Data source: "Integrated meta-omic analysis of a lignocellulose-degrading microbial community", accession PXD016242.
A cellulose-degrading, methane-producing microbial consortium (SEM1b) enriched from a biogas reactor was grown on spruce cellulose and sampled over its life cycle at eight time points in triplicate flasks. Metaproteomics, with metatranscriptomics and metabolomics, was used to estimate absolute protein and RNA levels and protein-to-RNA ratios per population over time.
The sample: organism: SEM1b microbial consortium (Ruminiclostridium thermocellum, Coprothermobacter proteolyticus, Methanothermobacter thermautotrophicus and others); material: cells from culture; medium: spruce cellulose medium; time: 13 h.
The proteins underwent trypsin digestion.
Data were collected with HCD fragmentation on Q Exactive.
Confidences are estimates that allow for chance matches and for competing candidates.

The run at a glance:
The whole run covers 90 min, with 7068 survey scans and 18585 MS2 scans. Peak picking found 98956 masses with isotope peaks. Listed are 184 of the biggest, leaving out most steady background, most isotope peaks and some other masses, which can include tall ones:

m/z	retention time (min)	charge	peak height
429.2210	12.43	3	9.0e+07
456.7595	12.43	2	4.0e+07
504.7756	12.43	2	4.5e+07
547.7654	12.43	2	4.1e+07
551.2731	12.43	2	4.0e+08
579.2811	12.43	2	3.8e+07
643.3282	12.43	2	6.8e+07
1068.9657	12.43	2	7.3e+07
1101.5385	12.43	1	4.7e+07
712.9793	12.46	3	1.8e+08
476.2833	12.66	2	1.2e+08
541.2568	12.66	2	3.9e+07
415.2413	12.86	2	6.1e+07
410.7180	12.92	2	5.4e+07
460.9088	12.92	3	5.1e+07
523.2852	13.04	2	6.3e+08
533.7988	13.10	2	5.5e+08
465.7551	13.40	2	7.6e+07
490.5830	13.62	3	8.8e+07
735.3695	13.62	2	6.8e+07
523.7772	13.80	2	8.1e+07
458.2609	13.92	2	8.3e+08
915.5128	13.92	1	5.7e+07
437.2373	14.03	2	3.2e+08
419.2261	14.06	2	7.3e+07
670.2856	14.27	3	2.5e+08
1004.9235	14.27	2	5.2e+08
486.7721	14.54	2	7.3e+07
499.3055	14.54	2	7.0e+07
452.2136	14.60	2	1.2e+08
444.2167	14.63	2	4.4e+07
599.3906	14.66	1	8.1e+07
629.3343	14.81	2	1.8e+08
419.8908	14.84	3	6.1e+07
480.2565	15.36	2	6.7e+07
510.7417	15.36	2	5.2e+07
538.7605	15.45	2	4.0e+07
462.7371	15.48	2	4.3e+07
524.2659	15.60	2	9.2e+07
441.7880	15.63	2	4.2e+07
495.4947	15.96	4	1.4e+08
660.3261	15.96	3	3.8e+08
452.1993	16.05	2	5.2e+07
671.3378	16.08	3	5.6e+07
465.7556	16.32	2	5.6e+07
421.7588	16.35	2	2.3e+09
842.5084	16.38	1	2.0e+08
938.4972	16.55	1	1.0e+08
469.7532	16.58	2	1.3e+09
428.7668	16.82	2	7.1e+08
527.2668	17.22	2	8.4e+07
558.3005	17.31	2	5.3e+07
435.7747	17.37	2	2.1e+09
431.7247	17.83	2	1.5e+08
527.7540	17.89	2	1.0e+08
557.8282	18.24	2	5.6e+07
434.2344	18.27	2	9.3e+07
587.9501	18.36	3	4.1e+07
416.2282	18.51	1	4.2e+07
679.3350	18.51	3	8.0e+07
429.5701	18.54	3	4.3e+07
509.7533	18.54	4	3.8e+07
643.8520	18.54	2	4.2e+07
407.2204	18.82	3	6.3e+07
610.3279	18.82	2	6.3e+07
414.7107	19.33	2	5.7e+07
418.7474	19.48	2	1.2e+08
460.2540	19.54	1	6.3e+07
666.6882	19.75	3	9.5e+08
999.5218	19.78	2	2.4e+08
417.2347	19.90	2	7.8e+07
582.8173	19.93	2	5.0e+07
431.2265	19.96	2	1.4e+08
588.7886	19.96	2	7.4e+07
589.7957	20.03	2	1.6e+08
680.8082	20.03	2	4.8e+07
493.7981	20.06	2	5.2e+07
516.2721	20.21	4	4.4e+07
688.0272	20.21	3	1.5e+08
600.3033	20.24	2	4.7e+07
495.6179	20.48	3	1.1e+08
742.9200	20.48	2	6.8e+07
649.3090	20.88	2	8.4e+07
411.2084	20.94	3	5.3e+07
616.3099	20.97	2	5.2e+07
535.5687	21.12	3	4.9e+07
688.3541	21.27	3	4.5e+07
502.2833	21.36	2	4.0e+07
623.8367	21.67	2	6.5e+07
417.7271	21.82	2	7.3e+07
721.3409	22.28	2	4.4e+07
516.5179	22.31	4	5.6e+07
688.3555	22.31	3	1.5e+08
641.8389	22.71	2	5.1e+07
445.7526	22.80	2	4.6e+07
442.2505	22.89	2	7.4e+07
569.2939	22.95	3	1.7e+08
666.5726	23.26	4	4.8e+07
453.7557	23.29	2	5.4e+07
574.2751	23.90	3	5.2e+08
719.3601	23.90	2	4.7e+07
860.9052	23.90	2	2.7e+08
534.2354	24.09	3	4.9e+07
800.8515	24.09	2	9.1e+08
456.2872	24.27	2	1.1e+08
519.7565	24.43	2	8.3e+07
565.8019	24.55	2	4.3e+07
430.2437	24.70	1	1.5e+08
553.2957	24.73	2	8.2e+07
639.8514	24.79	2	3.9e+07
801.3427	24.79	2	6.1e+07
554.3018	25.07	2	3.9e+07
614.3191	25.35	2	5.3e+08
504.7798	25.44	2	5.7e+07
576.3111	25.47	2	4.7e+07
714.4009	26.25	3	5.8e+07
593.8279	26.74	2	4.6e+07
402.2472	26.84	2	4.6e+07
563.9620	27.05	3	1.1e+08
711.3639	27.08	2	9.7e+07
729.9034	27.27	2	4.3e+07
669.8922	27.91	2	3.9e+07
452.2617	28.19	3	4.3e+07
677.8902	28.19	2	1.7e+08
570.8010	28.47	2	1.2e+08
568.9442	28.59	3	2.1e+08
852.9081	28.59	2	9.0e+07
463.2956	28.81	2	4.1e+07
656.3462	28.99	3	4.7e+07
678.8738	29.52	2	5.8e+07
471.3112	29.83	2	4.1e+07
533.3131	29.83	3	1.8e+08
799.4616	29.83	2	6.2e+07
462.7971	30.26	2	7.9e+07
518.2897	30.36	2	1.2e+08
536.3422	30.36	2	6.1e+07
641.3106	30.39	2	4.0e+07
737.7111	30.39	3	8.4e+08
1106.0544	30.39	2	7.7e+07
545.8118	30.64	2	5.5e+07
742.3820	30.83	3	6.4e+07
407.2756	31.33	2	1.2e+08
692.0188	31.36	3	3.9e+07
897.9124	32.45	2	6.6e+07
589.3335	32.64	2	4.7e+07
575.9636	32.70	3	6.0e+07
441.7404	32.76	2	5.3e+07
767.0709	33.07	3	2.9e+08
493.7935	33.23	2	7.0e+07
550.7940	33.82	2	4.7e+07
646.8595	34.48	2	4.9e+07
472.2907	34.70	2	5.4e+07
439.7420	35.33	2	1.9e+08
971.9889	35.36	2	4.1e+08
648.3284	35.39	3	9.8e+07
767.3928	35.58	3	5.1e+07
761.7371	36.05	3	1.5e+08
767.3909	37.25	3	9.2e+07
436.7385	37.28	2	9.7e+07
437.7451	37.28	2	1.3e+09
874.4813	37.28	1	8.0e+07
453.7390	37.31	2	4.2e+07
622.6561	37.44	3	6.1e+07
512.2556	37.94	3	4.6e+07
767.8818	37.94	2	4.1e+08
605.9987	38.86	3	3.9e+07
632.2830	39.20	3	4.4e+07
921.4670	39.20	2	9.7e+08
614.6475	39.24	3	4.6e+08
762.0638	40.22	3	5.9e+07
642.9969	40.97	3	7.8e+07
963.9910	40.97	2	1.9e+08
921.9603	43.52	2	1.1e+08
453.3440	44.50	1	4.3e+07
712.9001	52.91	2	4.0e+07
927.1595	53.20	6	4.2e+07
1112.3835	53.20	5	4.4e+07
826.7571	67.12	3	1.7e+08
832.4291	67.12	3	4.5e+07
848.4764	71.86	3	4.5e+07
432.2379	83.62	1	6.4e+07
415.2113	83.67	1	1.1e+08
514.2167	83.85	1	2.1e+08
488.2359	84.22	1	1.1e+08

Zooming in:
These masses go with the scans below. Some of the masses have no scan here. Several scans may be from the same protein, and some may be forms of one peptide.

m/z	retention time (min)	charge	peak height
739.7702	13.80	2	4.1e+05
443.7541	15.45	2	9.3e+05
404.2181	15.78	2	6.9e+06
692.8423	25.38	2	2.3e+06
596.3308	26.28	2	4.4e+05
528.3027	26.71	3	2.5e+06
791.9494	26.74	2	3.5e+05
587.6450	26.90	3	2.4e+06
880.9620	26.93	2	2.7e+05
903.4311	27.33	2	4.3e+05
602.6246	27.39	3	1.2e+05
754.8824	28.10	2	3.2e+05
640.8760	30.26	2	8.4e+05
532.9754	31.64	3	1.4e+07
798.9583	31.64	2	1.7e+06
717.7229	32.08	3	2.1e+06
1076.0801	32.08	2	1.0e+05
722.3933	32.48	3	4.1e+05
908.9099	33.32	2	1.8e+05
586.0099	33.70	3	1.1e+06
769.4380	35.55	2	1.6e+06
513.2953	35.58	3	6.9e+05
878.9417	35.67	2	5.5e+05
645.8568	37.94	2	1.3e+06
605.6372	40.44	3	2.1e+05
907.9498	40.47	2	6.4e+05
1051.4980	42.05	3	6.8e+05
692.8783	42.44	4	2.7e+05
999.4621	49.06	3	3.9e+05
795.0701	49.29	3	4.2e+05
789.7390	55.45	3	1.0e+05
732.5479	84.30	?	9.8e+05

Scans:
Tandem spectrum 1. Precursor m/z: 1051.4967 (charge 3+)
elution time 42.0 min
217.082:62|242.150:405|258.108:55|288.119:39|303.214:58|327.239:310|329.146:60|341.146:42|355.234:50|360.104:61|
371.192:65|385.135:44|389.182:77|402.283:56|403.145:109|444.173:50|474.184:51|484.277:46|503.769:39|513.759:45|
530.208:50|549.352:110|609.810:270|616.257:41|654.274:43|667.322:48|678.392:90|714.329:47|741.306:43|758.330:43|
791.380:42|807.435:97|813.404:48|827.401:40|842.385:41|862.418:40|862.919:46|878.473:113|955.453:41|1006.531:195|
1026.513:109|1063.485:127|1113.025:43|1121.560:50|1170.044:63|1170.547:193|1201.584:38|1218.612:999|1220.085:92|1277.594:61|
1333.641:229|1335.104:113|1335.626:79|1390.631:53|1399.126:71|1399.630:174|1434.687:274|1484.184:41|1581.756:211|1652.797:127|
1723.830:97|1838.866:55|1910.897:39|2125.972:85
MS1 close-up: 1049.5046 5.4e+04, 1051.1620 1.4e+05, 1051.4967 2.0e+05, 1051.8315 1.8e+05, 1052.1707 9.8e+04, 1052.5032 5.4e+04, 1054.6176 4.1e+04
Candidate sequences:
1. LAGIEDDVNVSEADAAFTDPDQAEEFVKR via the M+1 peak, 0.90
From: Fructose-bisphosphate aldolase (Cthe_0349, A3DCA8, Acetivibrio thermocellus)
Labelled peaks: y10 1218.61, b3 242.15, a4 327.24, y12 1434.69, y10++ 609.81, y11 1333.64, y13 1581.76, y8 1006.53, y21++ 13C 1170.55, y25++ 13C 1399.63, y19++ 1063.49, y14 1652.80, y7 878.47, y4 549.35, internal SEAD 403.15, b10 1026.51, y15 1723.83, y6 807.44, y5 678.39, y19 2125.97, y25++ 1399.13, internal AGIE 371.19, y21++ 1170.04, internal SE 217.08, internal EDD 360.10, internal DVN 329.15, y2 303.21, y3 402.28, internal ADA 258.11, y16 1838.87, b4 355.23, y9 1121.56, internal DDVN 444.17, b8 813.40, y11++ 667.32, b7 714.33, y15++ 13C 862.92, b5 484.28, y20++ 1113.03, internal PDQ 341.15, y13++ 791.38, y17++ 955.45, y27++ 1484.18, y15++ 862.42, y8++ 503.77, internal SEA 288.12, y10-NH3 1201.58

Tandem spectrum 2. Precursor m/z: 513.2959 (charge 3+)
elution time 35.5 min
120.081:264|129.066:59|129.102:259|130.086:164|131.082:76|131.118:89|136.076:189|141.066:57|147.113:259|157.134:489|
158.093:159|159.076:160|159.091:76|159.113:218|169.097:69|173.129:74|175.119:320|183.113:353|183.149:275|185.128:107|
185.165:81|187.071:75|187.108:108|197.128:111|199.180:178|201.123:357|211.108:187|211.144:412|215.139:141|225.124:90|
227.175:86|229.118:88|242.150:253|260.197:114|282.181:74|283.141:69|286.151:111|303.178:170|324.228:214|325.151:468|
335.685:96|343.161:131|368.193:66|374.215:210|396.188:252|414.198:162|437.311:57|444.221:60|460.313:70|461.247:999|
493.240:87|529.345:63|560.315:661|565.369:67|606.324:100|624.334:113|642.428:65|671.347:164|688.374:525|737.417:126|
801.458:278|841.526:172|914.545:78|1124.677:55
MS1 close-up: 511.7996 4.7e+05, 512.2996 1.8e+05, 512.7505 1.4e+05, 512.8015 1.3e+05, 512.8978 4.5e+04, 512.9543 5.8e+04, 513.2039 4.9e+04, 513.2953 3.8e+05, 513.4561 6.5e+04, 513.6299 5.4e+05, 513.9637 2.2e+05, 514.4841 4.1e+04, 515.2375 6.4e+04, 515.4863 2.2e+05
Candidate sequences:
1. EVNAPLILQVSAGAR, 0.99
From: Fructose-bisphosphate aldolase (Cthe_0349, A3DCA8, Acetivibrio thermocellus)
Labelled peaks: y5 461.25, y6 560.32, y7 688.37, b3-H2O 325.15, internal PL 211.14, a2 201.12, y1 175.12, y8 801.46, internal PL-CO 183.15, internal LQ 242.15, b4-H2O 396.19, internal VS-CO 159.11, internal PLI 324.23, y4 374.22, b2-H2O 211.11, internal LI-CO 199.18, y3 303.18, y7-NH3 671.35, b4 414.20, internal SA 159.08, y1-NH3 158.09, b3 343.16, b7 737.42, b6 624.33, y3-NH3 286.15, internal VS 187.11, b6-H2O 606.32, y7-H2O++ 335.69, b2 229.12, b5-H2O 493.24, internal LI 227.18, y9 914.55, internal SA-CO 131.08, internal APL 282.18, internal NAP 283.14, internal AP 169.10, internal PLILQ 565.37, y5-NH3 444.22, internal AG 129.07, internal SA-H2O 141.07, internal PLIL 437.31, y11 1124.68

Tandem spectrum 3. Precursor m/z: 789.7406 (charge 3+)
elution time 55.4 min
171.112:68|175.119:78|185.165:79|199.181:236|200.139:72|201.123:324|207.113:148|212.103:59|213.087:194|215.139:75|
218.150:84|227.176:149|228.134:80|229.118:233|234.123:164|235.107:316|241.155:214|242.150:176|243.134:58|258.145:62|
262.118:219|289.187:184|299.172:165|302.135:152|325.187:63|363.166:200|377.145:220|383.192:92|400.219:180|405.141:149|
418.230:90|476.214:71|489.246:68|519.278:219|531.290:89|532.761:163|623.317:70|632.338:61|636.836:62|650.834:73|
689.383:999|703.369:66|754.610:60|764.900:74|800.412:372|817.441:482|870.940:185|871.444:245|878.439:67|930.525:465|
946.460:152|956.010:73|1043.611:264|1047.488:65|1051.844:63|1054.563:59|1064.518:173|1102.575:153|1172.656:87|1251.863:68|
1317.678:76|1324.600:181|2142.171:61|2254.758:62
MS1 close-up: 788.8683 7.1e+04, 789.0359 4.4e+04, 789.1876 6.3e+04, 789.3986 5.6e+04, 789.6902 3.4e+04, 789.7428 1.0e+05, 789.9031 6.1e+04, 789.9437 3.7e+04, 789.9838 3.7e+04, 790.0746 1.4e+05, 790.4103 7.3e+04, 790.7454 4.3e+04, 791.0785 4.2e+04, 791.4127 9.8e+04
Candidate sequences:
1. YAIGAFNVNNMEIIQGITEAAK, 0.99
From: Fructose-bisphosphate aldolase (Cthe_0349, A3DCA8, Acetivibrio thermocellus)
Labelled peaks: y7 689.38, y8 817.44, y9 930.53, y8-NH3 800.41, y2-NH3 201.12, b2 235.11, y10 1043.61, internal II-CO 199.18, y5 519.28, internal FN 262.12, y3 289.19, b12 1324.60, y4-H2O 400.22, internal IQ 242.15, b10 1064.52, internal IQG 299.17, internal FN-CO 234.12, y21++ 1102.58, internal TEA 302.14, internal II 227.18, a2 207.11, y4 418.23, y11 1172.66, y2 218.15, internal IT 215.14, y2-H2O 200.14, b6 623.32, internal IG 171.11, b10-NH3 1047.49, internal EI 243.13

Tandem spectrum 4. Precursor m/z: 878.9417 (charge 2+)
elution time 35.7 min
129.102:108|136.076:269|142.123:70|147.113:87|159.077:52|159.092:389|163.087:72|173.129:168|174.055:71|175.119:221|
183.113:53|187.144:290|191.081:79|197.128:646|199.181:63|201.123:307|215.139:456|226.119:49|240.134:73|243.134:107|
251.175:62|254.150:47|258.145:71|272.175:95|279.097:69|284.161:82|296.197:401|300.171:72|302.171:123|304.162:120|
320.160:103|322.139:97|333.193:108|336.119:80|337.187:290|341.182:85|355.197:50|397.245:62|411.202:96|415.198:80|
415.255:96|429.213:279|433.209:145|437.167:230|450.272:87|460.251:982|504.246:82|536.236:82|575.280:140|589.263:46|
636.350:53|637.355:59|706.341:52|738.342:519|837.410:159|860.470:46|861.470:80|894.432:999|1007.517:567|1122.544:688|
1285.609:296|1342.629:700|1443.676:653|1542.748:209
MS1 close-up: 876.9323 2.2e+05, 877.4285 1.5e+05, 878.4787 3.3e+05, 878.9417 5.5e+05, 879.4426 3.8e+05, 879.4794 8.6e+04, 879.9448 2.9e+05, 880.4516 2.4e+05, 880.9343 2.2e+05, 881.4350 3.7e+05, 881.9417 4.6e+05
Candidate sequences:
1. ITVTGYDLGVYDGVER, 0.99
From: Uncharacterized protein (HA285_01570, A0A7J4MUE0, Methanothermobacter thermautotrophicus)
Labelled peaks: y8 894.43, y4 460.25, y12 1342.63, y10 1122.54, y13 1443.68, b2-H2O 197.13, y9 1007.52, y6 738.34, b2 215.14, b3-H2O 296.20, internal TV 201.12, y11 1285.61, a2 187.14, immonium Y 136.08, internal TGYD 437.17, y1 175.12, y14 1542.75, internal TV-CO 173.13, y7 837.41, y5 575.28, internal TVT 302.17, y2 304.16, internal GVY 320.16, internal TGY 322.14, b4 415.26, internal TVT-H2O 284.16, internal GYD 336.12, internal VTG-H2O 240.13, internal VTG 258.15, internal YD 279.10, b4-H2O 397.25, internal TV-H2O 183.11, internal TG 159.08

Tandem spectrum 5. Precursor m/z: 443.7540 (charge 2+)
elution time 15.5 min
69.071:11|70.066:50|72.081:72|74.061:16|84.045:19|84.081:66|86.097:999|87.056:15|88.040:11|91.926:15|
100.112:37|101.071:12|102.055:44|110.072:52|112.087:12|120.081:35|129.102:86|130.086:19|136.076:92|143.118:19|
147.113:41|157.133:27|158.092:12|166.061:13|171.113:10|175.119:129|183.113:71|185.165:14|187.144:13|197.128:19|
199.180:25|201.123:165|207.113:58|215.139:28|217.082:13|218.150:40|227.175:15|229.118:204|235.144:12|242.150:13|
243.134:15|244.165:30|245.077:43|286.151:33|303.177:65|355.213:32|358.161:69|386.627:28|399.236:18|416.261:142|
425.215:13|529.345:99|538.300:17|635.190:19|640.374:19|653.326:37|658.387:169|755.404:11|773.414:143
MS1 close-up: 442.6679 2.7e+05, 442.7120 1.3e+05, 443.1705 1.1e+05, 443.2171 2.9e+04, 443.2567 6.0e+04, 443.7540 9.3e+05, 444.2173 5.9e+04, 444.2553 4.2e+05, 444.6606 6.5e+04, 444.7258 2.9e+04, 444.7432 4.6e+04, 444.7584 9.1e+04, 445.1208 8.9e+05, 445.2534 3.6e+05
Candidate sequences:
1. DLELQLR, 0.15
2. DLEIQIR, 0.15
3. anything else, 0.70
The I/L forms fit the peaks equally well.
From: Transketolase, beta subunit (Anamo_0557, I4BVA1, Acetomicrobium mobile), if the peptide is right
Labelled peaks, assuming the first: immonium L/I 86.10, b2 229.12, y5 658.39, a2 201.12, y3 416.26, y1 175.12, y4 529.35, b3 358.16, immonium E 102.06, internal LE-CO 215.14, y5-H2O 640.37, immonium E-H2O 84.05, y3-NH3 399.24, internal LE 243.13, internal LQ 242.15, y1-NH3 158.09, immonium Q 101.07, immonium R-NH3 112.09, a1 88.04

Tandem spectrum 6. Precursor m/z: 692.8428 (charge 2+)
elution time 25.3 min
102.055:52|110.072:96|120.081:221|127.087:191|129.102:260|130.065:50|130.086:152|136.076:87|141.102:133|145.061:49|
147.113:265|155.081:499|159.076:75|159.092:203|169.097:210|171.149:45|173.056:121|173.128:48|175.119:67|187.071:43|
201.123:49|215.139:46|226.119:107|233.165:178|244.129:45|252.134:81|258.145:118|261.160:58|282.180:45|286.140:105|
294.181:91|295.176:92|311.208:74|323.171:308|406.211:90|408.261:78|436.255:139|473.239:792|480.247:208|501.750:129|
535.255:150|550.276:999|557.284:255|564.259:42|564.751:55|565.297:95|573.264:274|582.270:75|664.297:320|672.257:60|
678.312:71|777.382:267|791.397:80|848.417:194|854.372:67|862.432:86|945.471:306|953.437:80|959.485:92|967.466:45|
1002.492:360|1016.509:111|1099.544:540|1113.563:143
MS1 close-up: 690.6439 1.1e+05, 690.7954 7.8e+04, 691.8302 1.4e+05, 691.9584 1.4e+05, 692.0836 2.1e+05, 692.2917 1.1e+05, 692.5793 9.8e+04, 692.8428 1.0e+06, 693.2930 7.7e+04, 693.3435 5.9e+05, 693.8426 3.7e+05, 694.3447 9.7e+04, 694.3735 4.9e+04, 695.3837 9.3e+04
Candidate sequences:
1. DGIPGPAIEEC(cam)VK, 0.99
From: Glycine reductase complex selenoprotein A (SAMN05660923_01179, A0A1H2ZZB5, Tepidimicrobium xylanilyticum)
Labelled peaks: y10++ 550.28, y8++ 473.24, y10 1099.54, internal PG 155.08, y9 1002.49, y5 664.30, internal PGPA 323.17, y8 945.47, y6 777.38, y1 147.11, y1-H2O 129.10, internal PA 169.10, y7 848.42, internal PG-CO 127.09, y1-NH3 130.09, y4 535.26, internal PGPAI 436.26, internal PA-CO 141.10, y9++ 501.75, b2 173.06, a3 258.15, internal GPA 226.12, b3 286.14, internal PGPAIE 565.30, y3 406.21, internal PGP 252.13, immonium E 102.06, a2 145.06, internal PAI 282.18

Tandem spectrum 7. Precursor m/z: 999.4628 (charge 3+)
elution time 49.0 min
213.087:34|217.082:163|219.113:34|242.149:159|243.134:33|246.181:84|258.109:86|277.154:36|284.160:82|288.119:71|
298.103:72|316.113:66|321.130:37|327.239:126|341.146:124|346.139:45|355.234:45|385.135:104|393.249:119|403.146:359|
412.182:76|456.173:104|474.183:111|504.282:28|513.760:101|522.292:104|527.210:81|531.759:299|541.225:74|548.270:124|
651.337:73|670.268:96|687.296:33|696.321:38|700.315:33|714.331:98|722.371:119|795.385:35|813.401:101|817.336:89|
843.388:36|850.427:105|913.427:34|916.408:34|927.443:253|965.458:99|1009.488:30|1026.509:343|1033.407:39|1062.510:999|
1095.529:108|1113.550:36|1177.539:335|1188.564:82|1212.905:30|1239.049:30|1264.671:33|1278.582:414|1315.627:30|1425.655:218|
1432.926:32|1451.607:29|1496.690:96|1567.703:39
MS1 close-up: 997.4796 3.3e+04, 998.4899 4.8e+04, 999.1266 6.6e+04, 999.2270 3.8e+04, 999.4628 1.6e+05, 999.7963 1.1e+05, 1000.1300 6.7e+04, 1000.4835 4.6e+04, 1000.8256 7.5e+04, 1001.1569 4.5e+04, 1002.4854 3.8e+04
Candidate sequences:
1. LAGIEDDVNVSEADAAFTDPDQAEEFVK via the M+1 peak, 0.99
From: Fructose-bisphosphate aldolase (Cthe_0349, A3DCA8, Acetivibrio thermocellus)
Labelled peaks: y9 1062.51, y11 1278.58, internal SEAD 403.15, b10 1026.51, y10 1177.54, y9++ 531.76, b9 927.44, y12 1425.66, internal SE 217.08, b3 242.15, a4 327.24, internal PDQ 341.15, y6 722.37, y3 393.25, b11-H2O 1095.53, y7 850.43, y4 522.29, internal DPDQ 456.17, b8 813.40, y8 965.46, b7 714.33, internal PDQAEE 670.27, y13 1496.69, internal ADA 258.11, y2 246.18, internal PDQA 412.18, internal PDQAE 541.23, y5 651.34, internal EAD-H2O 298.10, internal SEA 288.12, internal EAD 316.11, b4 355.23, b7-H2O 696.32, b11 1113.55, b8-H2O 795.39, internal DP 213.09, internal AF 219.11, internal IE 243.13, b10-NH3 1009.49, y4-H2O 504.28

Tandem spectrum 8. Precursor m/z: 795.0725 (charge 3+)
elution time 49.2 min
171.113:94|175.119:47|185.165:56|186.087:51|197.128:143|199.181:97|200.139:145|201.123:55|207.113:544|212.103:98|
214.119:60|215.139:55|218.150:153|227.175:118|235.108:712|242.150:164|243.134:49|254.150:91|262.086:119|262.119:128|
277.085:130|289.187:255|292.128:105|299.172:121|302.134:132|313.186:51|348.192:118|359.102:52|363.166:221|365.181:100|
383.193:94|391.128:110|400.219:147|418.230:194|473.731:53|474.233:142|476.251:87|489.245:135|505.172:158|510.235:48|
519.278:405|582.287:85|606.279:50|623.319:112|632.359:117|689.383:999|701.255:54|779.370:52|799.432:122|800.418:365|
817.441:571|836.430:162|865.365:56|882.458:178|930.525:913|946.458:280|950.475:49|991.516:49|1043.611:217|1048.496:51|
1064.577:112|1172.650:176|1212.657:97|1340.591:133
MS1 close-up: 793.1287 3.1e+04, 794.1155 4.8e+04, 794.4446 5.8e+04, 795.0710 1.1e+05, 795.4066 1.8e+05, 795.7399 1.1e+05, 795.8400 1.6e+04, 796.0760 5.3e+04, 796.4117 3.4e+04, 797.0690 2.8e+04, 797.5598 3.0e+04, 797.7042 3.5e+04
Relative to scan 3, the neutral mass is about 16.00 Da heavier. Recurring here: that scan's y3, y4, y5, y7, y8, y9, y10 and y11. Moved by the same mass: scan 3's b12 to 1340.59.
Candidate sequences:
1. YAIGAFNVNNM(ox)EIIQGITEAAK, 0.99
From: Fructose-bisphosphate aldolase (Cthe_0349, A3DCA8, Acetivibrio thermocellus)
Labelled peaks: y7 689.38, y9 930.53, b2 235.11, y8 817.44, a2 207.11, y5 519.28, y8-NH3 800.42, y3 289.19, y10 1043.61, y4 418.23, y11 1172.65, internal IQ 242.15, b8 836.43, internal NNM(ox)E 505.17, y2 218.15, y4-H2O 400.22, y2-H2O 200.14, internal IT-H2O 197.13, b12 1340.59, internal TEA 302.13, internal M(ox)E 277.09, internal FN 262.12, y8-H2O 799.43, internal IQG 299.17, internal NM(ox) 262.09, b3 348.19, internal II 227.18, y6 632.36, b6 623.32, internal NM(ox)E 391.13, internal II-CO 199.18, internal IG 171.11, b5 476.25, internal NV 214.12, y2-NH3 201.12, internal IT 215.14, internal QG 186.09, internal AIGA 313.19, internal EI 243.13, b9 950.48

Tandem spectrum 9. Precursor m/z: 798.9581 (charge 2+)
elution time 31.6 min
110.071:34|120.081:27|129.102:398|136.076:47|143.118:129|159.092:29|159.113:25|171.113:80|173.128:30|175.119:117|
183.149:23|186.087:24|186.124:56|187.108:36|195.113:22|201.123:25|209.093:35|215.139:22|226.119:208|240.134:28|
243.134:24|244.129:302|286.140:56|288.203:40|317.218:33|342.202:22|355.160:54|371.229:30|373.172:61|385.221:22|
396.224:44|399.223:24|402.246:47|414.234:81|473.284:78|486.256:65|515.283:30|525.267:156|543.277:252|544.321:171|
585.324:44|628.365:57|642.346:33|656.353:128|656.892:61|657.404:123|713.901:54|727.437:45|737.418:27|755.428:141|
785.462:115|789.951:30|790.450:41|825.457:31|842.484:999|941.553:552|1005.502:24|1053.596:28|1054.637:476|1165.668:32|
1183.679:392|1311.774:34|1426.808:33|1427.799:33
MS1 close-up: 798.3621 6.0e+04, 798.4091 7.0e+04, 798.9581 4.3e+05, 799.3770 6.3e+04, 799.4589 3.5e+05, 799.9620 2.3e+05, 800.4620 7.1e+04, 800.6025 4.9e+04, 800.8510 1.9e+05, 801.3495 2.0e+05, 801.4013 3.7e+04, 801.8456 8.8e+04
Candidate sequences: none found

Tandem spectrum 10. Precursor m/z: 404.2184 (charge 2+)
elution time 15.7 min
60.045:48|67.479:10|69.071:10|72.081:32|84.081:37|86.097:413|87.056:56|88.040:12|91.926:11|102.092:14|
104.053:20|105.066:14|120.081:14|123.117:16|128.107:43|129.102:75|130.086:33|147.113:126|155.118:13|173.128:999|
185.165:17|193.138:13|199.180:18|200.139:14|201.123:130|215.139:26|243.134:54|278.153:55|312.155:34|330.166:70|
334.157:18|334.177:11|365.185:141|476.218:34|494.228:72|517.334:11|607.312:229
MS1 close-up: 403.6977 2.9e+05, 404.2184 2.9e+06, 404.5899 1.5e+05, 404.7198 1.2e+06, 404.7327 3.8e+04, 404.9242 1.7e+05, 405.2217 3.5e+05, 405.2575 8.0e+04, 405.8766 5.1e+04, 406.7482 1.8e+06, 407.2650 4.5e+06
Candidate sequences: unassigned

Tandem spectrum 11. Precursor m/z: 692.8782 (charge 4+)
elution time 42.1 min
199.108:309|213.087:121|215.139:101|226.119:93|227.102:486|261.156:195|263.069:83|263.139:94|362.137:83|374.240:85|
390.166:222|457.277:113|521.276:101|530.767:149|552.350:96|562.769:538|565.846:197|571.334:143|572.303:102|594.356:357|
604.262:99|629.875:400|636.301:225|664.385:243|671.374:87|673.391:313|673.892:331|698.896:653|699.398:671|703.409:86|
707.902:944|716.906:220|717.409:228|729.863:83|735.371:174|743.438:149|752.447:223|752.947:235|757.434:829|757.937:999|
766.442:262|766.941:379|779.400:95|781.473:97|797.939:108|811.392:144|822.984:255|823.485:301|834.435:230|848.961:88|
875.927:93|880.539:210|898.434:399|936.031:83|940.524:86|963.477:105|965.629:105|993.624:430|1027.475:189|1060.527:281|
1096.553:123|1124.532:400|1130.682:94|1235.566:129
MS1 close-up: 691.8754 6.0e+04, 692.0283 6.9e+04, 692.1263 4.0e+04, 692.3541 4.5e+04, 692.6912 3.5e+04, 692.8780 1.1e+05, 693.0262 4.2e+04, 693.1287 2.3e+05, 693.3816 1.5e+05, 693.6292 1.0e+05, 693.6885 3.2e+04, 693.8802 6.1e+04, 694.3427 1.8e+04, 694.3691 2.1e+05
Candidate sequences:
1. RLPGFPIVLHGASSVIPEYVDM(ox)INK, 0.99
From: Fructose-bisphosphate aldolase (Cthe_0349, A3DCA8, Acetivibrio thermocellus)
Labelled peaks: b15-H2O++ 13C 757.94, b14-H2O++ 707.90, b15-H2O++ 757.43, y9++ 562.77, internal PE 227.10, b9 993.62, b12++ 629.88, y9 1124.53, y7 898.43, b15++ 13C 766.94, b11++ 594.36, b13++ 13C 673.89, b13++ 673.39, internal PE-CO 199.11, b16++ 13C 823.49, y9-CH4SO 1060.53, b15++ 766.44, b16++ 822.98, b13-H2O++ 664.39, y7-CH4SO 834.44, b14++ 13C 717.41, y5 636.30, internal PEY 390.17, b14++ 716.91, b8 880.54, b10++ 565.85, y2 261.16, y8 1027.48, y6 735.37, y9-CH4SO++ 530.77, y15-NH3++ 811.39, b5 571.33, y4-CH4SO 457.28, y8-CH4SO 963.48, a9 965.63, y5-CH4SO 572.30, y4 521.28, internal PEYVD 604.26, b7 781.47, b10 1130.68, internal YV 263.14, y6-CH4SO 671.37, y3 374.24, internal DM(ox) 263.07, internal VDM(ox) 362.14, b18++ 936.03

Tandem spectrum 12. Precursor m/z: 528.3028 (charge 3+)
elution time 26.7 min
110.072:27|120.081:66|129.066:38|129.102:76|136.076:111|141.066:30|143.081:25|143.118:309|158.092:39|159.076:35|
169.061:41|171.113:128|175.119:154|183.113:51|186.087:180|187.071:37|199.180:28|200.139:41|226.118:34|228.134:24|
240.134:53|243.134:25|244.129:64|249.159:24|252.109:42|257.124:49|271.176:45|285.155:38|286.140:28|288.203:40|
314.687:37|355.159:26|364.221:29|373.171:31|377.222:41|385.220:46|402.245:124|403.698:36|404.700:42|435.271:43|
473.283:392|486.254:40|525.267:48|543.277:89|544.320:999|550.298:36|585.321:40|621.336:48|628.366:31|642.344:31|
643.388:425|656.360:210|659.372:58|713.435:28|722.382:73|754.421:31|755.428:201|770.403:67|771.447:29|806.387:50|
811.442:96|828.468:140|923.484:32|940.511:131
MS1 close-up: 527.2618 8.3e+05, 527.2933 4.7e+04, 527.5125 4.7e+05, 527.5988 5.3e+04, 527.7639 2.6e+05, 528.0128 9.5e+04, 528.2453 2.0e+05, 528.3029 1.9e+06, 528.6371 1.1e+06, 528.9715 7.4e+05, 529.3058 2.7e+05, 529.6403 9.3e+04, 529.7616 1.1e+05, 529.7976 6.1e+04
Candidate sequences:
1. GIDKDLVGQIAANIR, 0.98
From: Large ribosomal subunit protein uL6 (rplF, F4LSV0, Tepidanaerobacter acetatoxydans)
Labelled peaks: y5 544.32, y4 473.28, a2 143.12, internal GQ 186.09, y1 175.12, b2 171.11, y3 402.25, internal DK 244.13, internal AAN 257.12, y3-NH3 385.22, y2-NH3 271.18, internal NI-CO 200.14, y2 288.20, y1-NH3 158.09, internal VGQ 285.16, b6 642.34, b3 286.14, internal AA 143.08, internal NI 228.13

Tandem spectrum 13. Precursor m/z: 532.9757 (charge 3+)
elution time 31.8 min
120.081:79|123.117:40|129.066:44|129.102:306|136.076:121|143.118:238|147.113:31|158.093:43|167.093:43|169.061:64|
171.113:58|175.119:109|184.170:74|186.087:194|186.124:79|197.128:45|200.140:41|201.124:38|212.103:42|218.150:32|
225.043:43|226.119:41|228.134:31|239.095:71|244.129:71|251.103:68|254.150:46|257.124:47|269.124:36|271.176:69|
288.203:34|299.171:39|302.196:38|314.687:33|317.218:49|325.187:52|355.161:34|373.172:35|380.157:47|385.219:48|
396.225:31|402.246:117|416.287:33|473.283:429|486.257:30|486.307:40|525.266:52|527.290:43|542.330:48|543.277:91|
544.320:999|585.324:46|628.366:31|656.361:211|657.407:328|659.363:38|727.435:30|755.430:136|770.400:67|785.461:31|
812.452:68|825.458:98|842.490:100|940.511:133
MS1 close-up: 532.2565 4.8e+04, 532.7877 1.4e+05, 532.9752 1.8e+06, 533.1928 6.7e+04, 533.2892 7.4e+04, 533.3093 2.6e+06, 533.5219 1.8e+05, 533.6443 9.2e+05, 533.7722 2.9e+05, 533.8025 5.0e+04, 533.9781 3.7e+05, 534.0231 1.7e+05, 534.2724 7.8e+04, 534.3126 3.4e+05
Candidate sequences: unknown

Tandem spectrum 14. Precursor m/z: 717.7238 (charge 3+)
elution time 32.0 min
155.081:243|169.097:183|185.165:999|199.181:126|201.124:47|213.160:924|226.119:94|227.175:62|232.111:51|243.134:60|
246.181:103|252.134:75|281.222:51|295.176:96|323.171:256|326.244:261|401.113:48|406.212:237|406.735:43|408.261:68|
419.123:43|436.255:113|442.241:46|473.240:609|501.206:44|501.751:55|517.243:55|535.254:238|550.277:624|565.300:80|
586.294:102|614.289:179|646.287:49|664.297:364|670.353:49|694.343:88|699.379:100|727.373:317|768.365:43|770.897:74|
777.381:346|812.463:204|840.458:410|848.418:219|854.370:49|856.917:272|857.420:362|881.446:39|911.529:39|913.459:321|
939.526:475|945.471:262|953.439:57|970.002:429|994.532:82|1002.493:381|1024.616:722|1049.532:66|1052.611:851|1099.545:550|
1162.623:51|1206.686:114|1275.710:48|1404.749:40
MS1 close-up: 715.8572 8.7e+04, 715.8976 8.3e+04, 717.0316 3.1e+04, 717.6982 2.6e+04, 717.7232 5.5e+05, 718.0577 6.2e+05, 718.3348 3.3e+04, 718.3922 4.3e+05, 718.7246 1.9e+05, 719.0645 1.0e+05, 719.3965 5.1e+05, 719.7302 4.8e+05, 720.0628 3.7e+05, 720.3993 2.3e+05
Relative to scan 6, the neutral mass is about 766.48 Da heavier. Recurring here: that scan's y6, y7, y8, y8++, y9, y9++, y10 and y10++. Moved by the same mass: scan 6's b2 to 939.53 (b9 here), b3 to 1052.61 (b10 here).
Candidate sequences:
1. VIIIGDRDGIPGPAIEEC(cam)VK, 0.99
From: Glycine reductase complex selenoprotein A (SAMN05660923_01179, A0A1H2ZZB5, Tepidimicrobium xylanilyticum)
Labelled peaks: a2 185.17, b2 213.16, b10 1052.61, a10 1024.62, y10++ 550.28, y8++ 473.24, y10 1099.55, b9 939.53, y18++ 970.00, y9 1002.49, y5 664.30, y16++ 13C 857.42, y6 777.38, y17++ 913.46, y16++ 856.92, y8 945.47, b3 326.24, internal PGPA 323.17, internal PG 155.08, y4 535.25, y3 406.21, y7 848.42, internal PA 169.10, internal II-CO 199.18, b12 1206.69, internal PGPAI 436.26, y2 246.18, internal GPA 226.12, internal PGPAIE 565.30, internal PGP 252.13, y14++ 770.90, internal II 227.18, internal IE 243.13, y4-H2O 517.24, y9++ 501.75, y5-H2O 646.29, internal EEC(cam)-H2O 401.11, internal IGDR 442.24, internal EEC(cam) 419.12, a9 911.53

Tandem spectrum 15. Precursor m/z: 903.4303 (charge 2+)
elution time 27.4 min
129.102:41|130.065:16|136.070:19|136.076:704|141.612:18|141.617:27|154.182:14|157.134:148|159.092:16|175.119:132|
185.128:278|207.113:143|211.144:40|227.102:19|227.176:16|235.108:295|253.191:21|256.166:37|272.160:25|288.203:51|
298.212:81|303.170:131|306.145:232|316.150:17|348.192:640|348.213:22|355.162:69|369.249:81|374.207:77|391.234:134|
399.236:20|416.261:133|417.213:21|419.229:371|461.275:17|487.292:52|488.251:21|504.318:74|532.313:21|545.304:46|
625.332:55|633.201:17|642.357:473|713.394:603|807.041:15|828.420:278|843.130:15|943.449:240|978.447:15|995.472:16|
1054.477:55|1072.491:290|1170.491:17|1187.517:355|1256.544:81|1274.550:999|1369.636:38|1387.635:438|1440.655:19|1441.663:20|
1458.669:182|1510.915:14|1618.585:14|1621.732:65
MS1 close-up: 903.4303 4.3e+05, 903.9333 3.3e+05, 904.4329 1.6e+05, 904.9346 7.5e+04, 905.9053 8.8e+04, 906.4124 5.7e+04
Candidate sequences:
1. LAYALSDEDDAPEQLR, 0.99
From: Uncharacterized protein (HA285_01570, A0A7J4MUE0, Methanothermobacter thermautotrophicus)
Labelled peaks: y11 1274.55, immonium Y 136.08, b3 348.19, y6 713.39, y5 642.36, y12 1387.64, b4 419.23, y10 1187.52, internal AY 235.11, y9 1072.49, y7 828.42, b2 185.13, y8 943.45, internal AYA 306.15, y13 1458.67, a2 157.13, internal AY-CO 207.11, a4 391.23, y3 416.26, y1 175.12, y11-H2O 1256.54, a5 504.32, internal PEQ 355.16, y14 1621.73, y5-NH3 625.33, y9-H2O 1054.48, y2 288.20, y4 545.30, internal ALS 272.16, b5 532.31, y13-H2O 13C 1441.66, y3-NH3 399.24, internal PE 227.10, y13-H2O 1440.66, y10-NH3 1170.49, internal LSD 316.15, b9 978.45

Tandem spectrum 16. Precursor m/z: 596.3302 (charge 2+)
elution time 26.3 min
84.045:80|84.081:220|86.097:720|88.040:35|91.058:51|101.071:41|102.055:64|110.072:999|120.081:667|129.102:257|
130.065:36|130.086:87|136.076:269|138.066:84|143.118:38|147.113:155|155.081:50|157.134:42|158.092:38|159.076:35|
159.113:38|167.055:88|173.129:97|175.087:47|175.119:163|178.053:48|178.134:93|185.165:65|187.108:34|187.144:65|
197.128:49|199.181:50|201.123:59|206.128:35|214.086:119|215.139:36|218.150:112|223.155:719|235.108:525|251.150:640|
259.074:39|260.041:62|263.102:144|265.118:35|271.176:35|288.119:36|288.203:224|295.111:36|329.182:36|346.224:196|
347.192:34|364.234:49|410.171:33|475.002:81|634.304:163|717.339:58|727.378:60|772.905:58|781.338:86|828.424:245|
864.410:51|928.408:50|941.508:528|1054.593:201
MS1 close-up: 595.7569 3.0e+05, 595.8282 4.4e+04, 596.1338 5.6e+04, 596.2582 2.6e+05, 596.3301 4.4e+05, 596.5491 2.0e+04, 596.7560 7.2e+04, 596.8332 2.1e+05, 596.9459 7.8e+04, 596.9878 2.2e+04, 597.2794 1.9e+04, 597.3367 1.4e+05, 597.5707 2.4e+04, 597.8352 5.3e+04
Candidate sequences:
1. HLITYFEIR, 0.99
From: Uncharacterized protein (HA285_01570, A0A7J4MUE0, Methanothermobacter thermautotrophicus)
Labelled peaks: immonium H 110.07, immonium L/I 86.10, a2 223.16, immonium F 120.08, b2 251.15, y7 941.51, immonium Y 136.08, y6 828.42, y2 288.20, y8 1054.59, b3-H2O 346.22, y1 175.12, immonium E-H2O 84.05, internal IT-CO 187.14, immonium E 102.06, y5 727.38, b3 364.23, internal IT-H2O 197.13, y1-NH3 158.09, internal IT 215.14, y2-NH3 271.18, internal TY 265.12
Likely interfering peptide: DFFM(ox)SAEEAK, 2+, precursor 595.76. Ions: y1 147.11, y2 218.15, b2 263.10, y3 347.19, b3 410.17, y6 634.30, y7 781.34, y8 928.41

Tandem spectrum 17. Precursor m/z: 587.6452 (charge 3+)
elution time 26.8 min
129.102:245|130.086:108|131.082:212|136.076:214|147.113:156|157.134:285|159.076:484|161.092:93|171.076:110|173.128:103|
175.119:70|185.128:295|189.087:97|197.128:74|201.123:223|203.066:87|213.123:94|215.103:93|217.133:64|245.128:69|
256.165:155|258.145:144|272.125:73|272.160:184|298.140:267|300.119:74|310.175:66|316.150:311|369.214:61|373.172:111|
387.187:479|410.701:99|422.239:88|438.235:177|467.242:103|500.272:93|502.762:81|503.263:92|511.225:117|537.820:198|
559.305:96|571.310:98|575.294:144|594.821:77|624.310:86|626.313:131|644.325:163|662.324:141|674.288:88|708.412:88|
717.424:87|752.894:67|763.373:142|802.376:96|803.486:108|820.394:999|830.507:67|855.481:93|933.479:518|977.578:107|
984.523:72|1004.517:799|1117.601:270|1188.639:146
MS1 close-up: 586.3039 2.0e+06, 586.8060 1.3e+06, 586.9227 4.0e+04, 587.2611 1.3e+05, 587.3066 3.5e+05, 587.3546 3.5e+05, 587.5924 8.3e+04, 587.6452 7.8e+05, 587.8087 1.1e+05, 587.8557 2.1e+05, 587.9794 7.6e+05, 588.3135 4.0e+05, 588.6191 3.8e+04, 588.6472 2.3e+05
Candidate sequences:
1. TGVDSLAIAIGTSHGAYK, 0.99
From: Fructose-bisphosphate aldolase (Cthe_0349, A3DCA8, Acetivibrio thermocellus)
Labelled peaks: y8 820.39, y10 1004.52, y9 933.48, b2 159.08, internal DSLA 387.19, internal DSL 316.15, internal LA 185.13, internal LA-CO 157.13, y11 1117.60, internal DSL-H2O 298.14, y1-H2O 129.10, internal SL 201.12, immonium Y 136.08, a2 131.08, internal SLA 272.16, y4 438.24, b7 644.33, y1 147.11, internal AIA 256.17, y12 1188.64, b3 258.15, y5 575.29, y7 763.37, y6 662.32, b7-H2O 626.31, b4 373.17, internal TS-H2O 171.08, y1-NH3 130.09, internal SL-CO 173.13, y9++ 467.24, y8++ 410.70, internal TS 189.09, y11++ 559.31, internal VD 215.10, internal TS-CO 161.09, y10++ 13C 503.26, internal DS 203.07, y10++ 502.76, y12++ 594.82, internal GVD 272.13, y2 310.18

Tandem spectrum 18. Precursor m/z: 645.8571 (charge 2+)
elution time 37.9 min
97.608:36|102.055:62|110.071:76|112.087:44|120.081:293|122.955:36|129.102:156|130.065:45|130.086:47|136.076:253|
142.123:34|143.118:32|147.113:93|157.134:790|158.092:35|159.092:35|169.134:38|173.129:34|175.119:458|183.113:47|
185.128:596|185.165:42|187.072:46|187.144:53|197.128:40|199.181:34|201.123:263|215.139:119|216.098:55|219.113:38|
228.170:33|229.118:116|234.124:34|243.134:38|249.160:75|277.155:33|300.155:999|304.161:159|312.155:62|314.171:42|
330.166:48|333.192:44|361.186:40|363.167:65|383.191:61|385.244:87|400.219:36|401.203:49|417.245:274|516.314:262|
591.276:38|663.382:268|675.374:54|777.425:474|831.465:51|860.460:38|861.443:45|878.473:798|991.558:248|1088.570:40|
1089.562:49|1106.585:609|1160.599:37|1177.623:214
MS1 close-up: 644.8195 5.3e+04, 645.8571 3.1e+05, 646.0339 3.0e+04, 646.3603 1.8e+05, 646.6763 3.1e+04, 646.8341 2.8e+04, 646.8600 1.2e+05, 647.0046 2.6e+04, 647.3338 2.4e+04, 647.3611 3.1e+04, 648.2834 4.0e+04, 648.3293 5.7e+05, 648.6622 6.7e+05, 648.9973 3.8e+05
Candidate sequences:
1. LADLTNFVIER, 0.99
From: Glyceraldehyde-3-phosphate dehydrogenase (gap, B5Y8H9, Coprothermobacter proteolyticus)
Labelled peaks: b3 300.16, y7 878.47, a2 157.13, y9 1106.59, b2 185.13, y6 777.43, y1 175.12, immonium F 120.08, y3 417.25, y5 663.38, internal DL-CO 201.12, y4 516.31, y8 991.56, y10 1177.62, y2 304.16, internal LT 215.14, internal DL 229.12, internal TNF 363.17, internal DLT-H2O 312.16, immonium E 102.06, internal TN 216.10, internal LT-CO 187.14, y9-NH3 1089.56, internal ADLT 401.20, internal DLT 330.17, internal AD 187.07, y7-NH3 861.44, immonium R-NH3 112.09, internal LT-H2O 197.13, internal NFV 361.19, y9-H2O 1088.57, y7-H2O 860.46, internal IE 243.13, y10-NH3 1160.60, y3-NH3 400.22, y1-NH3 158.09

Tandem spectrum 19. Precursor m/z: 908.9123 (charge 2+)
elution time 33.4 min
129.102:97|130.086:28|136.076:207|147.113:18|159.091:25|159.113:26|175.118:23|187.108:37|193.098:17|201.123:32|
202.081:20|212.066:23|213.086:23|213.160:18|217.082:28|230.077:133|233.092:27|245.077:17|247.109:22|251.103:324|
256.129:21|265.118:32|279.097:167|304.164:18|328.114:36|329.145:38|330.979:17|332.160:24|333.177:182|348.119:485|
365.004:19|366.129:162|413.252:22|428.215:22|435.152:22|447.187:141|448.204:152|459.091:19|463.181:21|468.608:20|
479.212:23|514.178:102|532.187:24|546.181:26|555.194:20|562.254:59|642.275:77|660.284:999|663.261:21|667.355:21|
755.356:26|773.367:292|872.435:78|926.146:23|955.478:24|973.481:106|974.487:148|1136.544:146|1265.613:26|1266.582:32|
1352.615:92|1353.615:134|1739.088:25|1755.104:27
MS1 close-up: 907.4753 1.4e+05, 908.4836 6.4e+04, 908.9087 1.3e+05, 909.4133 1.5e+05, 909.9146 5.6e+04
Candidate sequences: no confident match

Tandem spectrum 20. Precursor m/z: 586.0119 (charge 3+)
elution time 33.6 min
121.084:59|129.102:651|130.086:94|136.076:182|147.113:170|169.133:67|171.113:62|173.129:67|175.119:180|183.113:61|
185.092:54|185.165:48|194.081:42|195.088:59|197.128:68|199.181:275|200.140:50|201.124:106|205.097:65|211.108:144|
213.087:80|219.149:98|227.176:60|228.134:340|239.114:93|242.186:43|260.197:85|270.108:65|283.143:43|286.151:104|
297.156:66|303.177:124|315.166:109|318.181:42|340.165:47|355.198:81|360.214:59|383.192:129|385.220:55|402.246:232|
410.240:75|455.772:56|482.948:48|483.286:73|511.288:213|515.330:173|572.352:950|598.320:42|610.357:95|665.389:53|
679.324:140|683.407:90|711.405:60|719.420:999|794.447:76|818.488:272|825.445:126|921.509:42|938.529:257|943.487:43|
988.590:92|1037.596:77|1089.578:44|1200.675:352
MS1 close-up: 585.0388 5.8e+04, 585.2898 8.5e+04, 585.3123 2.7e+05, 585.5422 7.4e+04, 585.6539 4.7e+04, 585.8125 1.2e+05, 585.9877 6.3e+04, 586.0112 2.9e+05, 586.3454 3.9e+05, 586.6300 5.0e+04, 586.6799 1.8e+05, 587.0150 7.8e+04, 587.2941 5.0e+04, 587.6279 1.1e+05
Candidate sequences:
1. VQSLKPDGIVFGLVQR, 0.99
From: Uncharacterized protein (HA285_01570, A0A7J4MUE0, Methanothermobacter thermautotrophicus)
Labelled peaks: y6 719.42, y5 572.35, y11 1200.68, b2 228.13, y7 818.49, b9 938.53, y3 402.25, y1 175.12, y4 515.33, b2-NH3 211.11, internal PDGI 383.19, b8 825.45, y2 303.18, b3 315.17, internal SL 201.12, y2-NH3 286.15, y9 988.59, internal PD 213.09, b10 1037.60, b4-H2O 410.24, internal SL-CO 173.13, b3-H2O 297.16, internal FG 205.10, internal PDG 270.11, internal GI 171.11, internal SL-H2O 183.11, y6++ 360.21, y3-NH3 385.22, internal PD-CO 185.09, a2 200.14, internal LK 242.19, internal FGL 318.18, b9-NH3 921.51

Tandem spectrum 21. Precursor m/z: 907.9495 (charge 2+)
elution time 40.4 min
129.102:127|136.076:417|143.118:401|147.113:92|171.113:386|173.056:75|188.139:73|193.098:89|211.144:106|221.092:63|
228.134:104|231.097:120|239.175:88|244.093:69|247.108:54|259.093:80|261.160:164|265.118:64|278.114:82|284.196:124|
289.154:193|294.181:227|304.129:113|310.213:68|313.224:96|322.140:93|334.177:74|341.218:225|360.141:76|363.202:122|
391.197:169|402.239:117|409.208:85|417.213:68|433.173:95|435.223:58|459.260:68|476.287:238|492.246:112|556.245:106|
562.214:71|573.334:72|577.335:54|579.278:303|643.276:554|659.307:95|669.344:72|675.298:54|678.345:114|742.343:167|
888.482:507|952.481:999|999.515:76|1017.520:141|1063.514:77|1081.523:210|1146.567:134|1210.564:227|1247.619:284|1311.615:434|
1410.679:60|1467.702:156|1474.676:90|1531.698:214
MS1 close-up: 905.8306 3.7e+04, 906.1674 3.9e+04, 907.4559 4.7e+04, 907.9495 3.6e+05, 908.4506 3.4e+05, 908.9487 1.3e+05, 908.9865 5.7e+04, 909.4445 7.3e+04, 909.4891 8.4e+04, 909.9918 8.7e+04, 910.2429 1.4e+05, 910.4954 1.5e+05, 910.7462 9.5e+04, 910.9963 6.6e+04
Candidate sequences:
1. GILGYTEEPLVSM(ox)DFK, 0.99
From: Glyceraldehyde-3-phosphate dehydrogenase (gap, B5Y8H9, Coprothermobacter proteolyticus)
Labelled peaks: y8 952.48, y5 643.28, y8-CH4SO 888.48, y11 1311.62, immonium Y 136.08, a2 143.12, b2 171.11, y5-CH4SO 579.28, y11-CH4SO 1247.62, y10 1210.56, y2 294.18, b4 341.22, y13 1531.70, y9 1081.52, y3-H2O 391.20, y6 742.34, y13-CH4SO 1467.70, y9-CH4SO 1017.52, y10-CH4SO 1146.57, y1-H2O 129.10, b3 284.20, internal TE 231.10, y6-CH4SO 678.35, internal GYT-H2O 304.13, y4-CH4SO 492.25, y4 556.25, internal PL 211.14, a4 313.22, internal PLVSM(ox)D 659.31, internal GYT 322.14, y1 147.11, y12 1474.68, internal GY-CO 193.10, y3 409.21, internal EE 259.09, y9-H2O 1063.51, internal TEE 360.14, internal LGY 334.18, internal PLV 310.21, internal YT 265.12, internal GY 221.09, y12-CH4SO 1410.68, internal LGYT 435.22, internal YT-H2O 247.11

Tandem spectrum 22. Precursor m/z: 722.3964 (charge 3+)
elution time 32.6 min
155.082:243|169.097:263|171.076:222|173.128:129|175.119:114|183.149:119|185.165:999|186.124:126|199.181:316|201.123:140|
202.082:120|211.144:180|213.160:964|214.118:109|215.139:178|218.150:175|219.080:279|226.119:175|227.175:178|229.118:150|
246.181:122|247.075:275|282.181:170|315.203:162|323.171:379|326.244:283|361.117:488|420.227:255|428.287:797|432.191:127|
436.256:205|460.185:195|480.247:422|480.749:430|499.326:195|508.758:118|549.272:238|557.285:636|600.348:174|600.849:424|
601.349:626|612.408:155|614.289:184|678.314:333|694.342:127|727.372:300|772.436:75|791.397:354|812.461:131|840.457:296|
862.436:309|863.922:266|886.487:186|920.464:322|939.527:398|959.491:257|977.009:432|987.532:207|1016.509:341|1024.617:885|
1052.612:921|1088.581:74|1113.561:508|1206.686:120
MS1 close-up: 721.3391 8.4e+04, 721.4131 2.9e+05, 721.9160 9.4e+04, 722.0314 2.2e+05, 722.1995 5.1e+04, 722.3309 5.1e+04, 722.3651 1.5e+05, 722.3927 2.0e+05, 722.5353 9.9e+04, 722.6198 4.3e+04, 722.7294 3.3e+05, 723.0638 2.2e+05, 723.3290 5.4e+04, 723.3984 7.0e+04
Compared with scan 14, the neutral mass is about 14.02 Da heavier. Shared peaks include scan 14's b2, b3, b9, b10, b12 and y2. Moved by the same mass: that scan's y3 to 420.23, y4 to 549.27, y5 to 678.31, y6 to 791.40, y7 to 862.44.
Candidate sequences:
1. VIIIGDRDGIPGPAIEEC(pam)VK, 0.75
2. anything else, 0.25
From: Glycine reductase complex selenoprotein A (SAMN05660923_01179, A0A1H2ZZB5, Tepidimicrobium xylanilyticum), if the peptide is right
Labelled peaks: a2 185.17, b2 213.16, b10 1052.61, a10 1024.62, y10++ 557.29, y10 1113.56, y18++ 977.01, y8++ 13C 480.75, y8++ 480.25, b9 939.53, internal PGPA 323.17, y6 791.40, y9 1016.51, y5 678.31, y17++ 920.46, internal II-CO 199.18, y7 862.44, b3 326.24, y16++ 863.92, internal PA 169.10, y8 959.49, y3 420.23, internal PG 155.08, y4 549.27, internal PGPAI 436.26, internal IP 211.14, internal II 227.18, internal GPA 226.12, internal PAI 282.18, y2 246.18, b12 1206.69, internal IP-CO 183.15, y9++ 508.76

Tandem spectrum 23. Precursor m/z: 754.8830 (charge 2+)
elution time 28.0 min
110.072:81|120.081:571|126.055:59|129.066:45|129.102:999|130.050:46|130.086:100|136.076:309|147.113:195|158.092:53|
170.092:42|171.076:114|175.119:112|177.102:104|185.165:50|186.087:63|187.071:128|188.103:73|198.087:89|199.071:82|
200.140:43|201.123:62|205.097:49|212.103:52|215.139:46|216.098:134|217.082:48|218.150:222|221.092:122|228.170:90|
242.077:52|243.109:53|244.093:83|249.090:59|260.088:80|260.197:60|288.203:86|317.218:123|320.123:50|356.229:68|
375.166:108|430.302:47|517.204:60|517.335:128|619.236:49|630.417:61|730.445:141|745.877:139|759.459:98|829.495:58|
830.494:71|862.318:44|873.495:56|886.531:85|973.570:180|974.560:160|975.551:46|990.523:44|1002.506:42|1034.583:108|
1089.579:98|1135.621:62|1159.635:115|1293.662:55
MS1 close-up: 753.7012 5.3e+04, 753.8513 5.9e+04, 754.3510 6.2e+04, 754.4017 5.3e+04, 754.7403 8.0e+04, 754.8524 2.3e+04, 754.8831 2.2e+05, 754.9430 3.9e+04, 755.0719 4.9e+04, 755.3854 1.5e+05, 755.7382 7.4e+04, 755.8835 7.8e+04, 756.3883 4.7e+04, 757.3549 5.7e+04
Candidate sequences:
1. YGEGESGVTIVELR, 0.99
From: Endonuclease MutS2 (mutS2, A3DE67, Acetivibrio thermocellus)
Labelled peaks: immonium Y 136.08, y9 973.57, y6 730.45, precursor-H2O++ 745.88, b2 221.09, y11 1159.64, y1 175.12, y2 288.20, y8 886.53, y1-NH3 158.09

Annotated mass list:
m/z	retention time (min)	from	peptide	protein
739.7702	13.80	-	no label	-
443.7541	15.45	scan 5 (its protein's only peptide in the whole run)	DLELQLR (only a guess)	Transketolase, beta subunit (I4BVA1), if the peptide is right (rests on one peptide)
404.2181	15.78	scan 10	no label	-
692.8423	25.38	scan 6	DGIPGPAIEEC(cam)VK	Glycine reductase complex selenoprotein A (A0A1H2ZZB5)
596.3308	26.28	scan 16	HLITYFEIR	Uncharacterized protein (A0A7J4MUE0)
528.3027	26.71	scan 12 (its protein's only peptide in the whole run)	GIDKDLVGQIAANIR	rplF (rests on one peptide)
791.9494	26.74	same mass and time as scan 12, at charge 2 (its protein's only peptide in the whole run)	GIDKDLVGQIAANIR	rplF (rests on one peptide)
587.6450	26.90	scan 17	TGVDSLAIAIGTSHGAYK	Fructose-bisphosphate aldolase (A3DCA8)
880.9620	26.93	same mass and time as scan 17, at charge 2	TGVDSLAIAIGTSHGAYK	Fructose-bisphosphate aldolase (A3DCA8)
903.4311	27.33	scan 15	LAYALSDEDDAPEQLR	Uncharacterized protein (A0A7J4MUE0)
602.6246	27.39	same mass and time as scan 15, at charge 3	LAYALSDEDDAPEQLR	Uncharacterized protein (A0A7J4MUE0)
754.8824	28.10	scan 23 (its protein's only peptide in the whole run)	YGEGESGVTIVELR	mutS2 (rests on one peptide)
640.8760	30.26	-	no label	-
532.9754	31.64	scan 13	no label	-
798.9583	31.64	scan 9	no label	-
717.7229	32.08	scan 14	VIIIGDRDGIPGPAIEEC(cam)VK	Glycine reductase complex selenoprotein A (A0A1H2ZZB5)
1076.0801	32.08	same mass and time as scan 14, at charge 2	VIIIGDRDGIPGPAIEEC(cam)VK	Glycine reductase complex selenoprotein A (A0A1H2ZZB5)
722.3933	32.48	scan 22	VIIIGDRDGIPGPAIEEC(pam)VK (uncertain)	Glycine reductase complex selenoprotein A (A0A1H2ZZB5), if the peptide is right
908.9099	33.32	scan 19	no label	-
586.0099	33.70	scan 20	VQSLKPDGIVFGLVQR	Uncharacterized protein (A0A7J4MUE0)
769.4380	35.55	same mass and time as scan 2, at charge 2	EVNAPLILQVSAGAR	Fructose-bisphosphate aldolase (A3DCA8)
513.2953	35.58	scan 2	EVNAPLILQVSAGAR	Fructose-bisphosphate aldolase (A3DCA8)
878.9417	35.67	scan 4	ITVTGYDLGVYDGVER	Uncharacterized protein (A0A7J4MUE0)
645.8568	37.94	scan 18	LADLTNFVIER	gap
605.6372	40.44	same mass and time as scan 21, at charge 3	GILGYTEEPLVSM(ox)DFK	gap
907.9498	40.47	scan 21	GILGYTEEPLVSM(ox)DFK	gap
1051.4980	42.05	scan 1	LAGIEDDVNVSEADAAFTDPDQAEEFVKR via the M+1 peak	Fructose-bisphosphate aldolase (A3DCA8)
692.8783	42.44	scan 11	RLPGFPIVLHGASSVIPEYVDM(ox)INK	Fructose-bisphosphate aldolase (A3DCA8)
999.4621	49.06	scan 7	LAGIEDDVNVSEADAAFTDPDQAEEFVK via the M+1 peak	Fructose-bisphosphate aldolase (A3DCA8)
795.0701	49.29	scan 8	YAIGAFNVNNM(ox)EIIQGITEAAK	Fructose-bisphosphate aldolase (A3DCA8)
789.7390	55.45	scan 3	YAIGAFNVNNMEIIQGITEAAK	Fructose-bisphosphate aldolase (A3DCA8)
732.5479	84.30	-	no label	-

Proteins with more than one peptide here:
- Scans 1, 2, 3, 7, 8, 11 and 17: 6 peptides of Fructose-bisphosphate aldolase (Cthe_0349, A3DCA8, Acetivibrio thermocellus). These scans cover residues 18-54, 138-184 and 202-226 of its 309 residues.
- Scans 4, 15, 16 and 20: 4 peptides of Uncharacterized protein (HA285_01570, A0A7J4MUE0, Methanothermobacter thermautotrophicus). These scans cover residues 55-86 and 154-178 of its 182 residues.
- Scans 6 and 14: 2 peptides of Glycine reductase complex selenoprotein A (SAMN05660923_01179, A0A1H2ZZB5, Tepidimicrobium xylanilyticum). These scans cover residues 10-29 of its 44 residues. Scan 22 may belong here too.
- Scans 18 and 21: 2 peptides of Glyceraldehyde-3-phosphate dehydrogenase (gap, B5Y8H9, Coprothermobacter proteolyticus). These scans cover residues 272-287 and 324-334 of its 336 residues.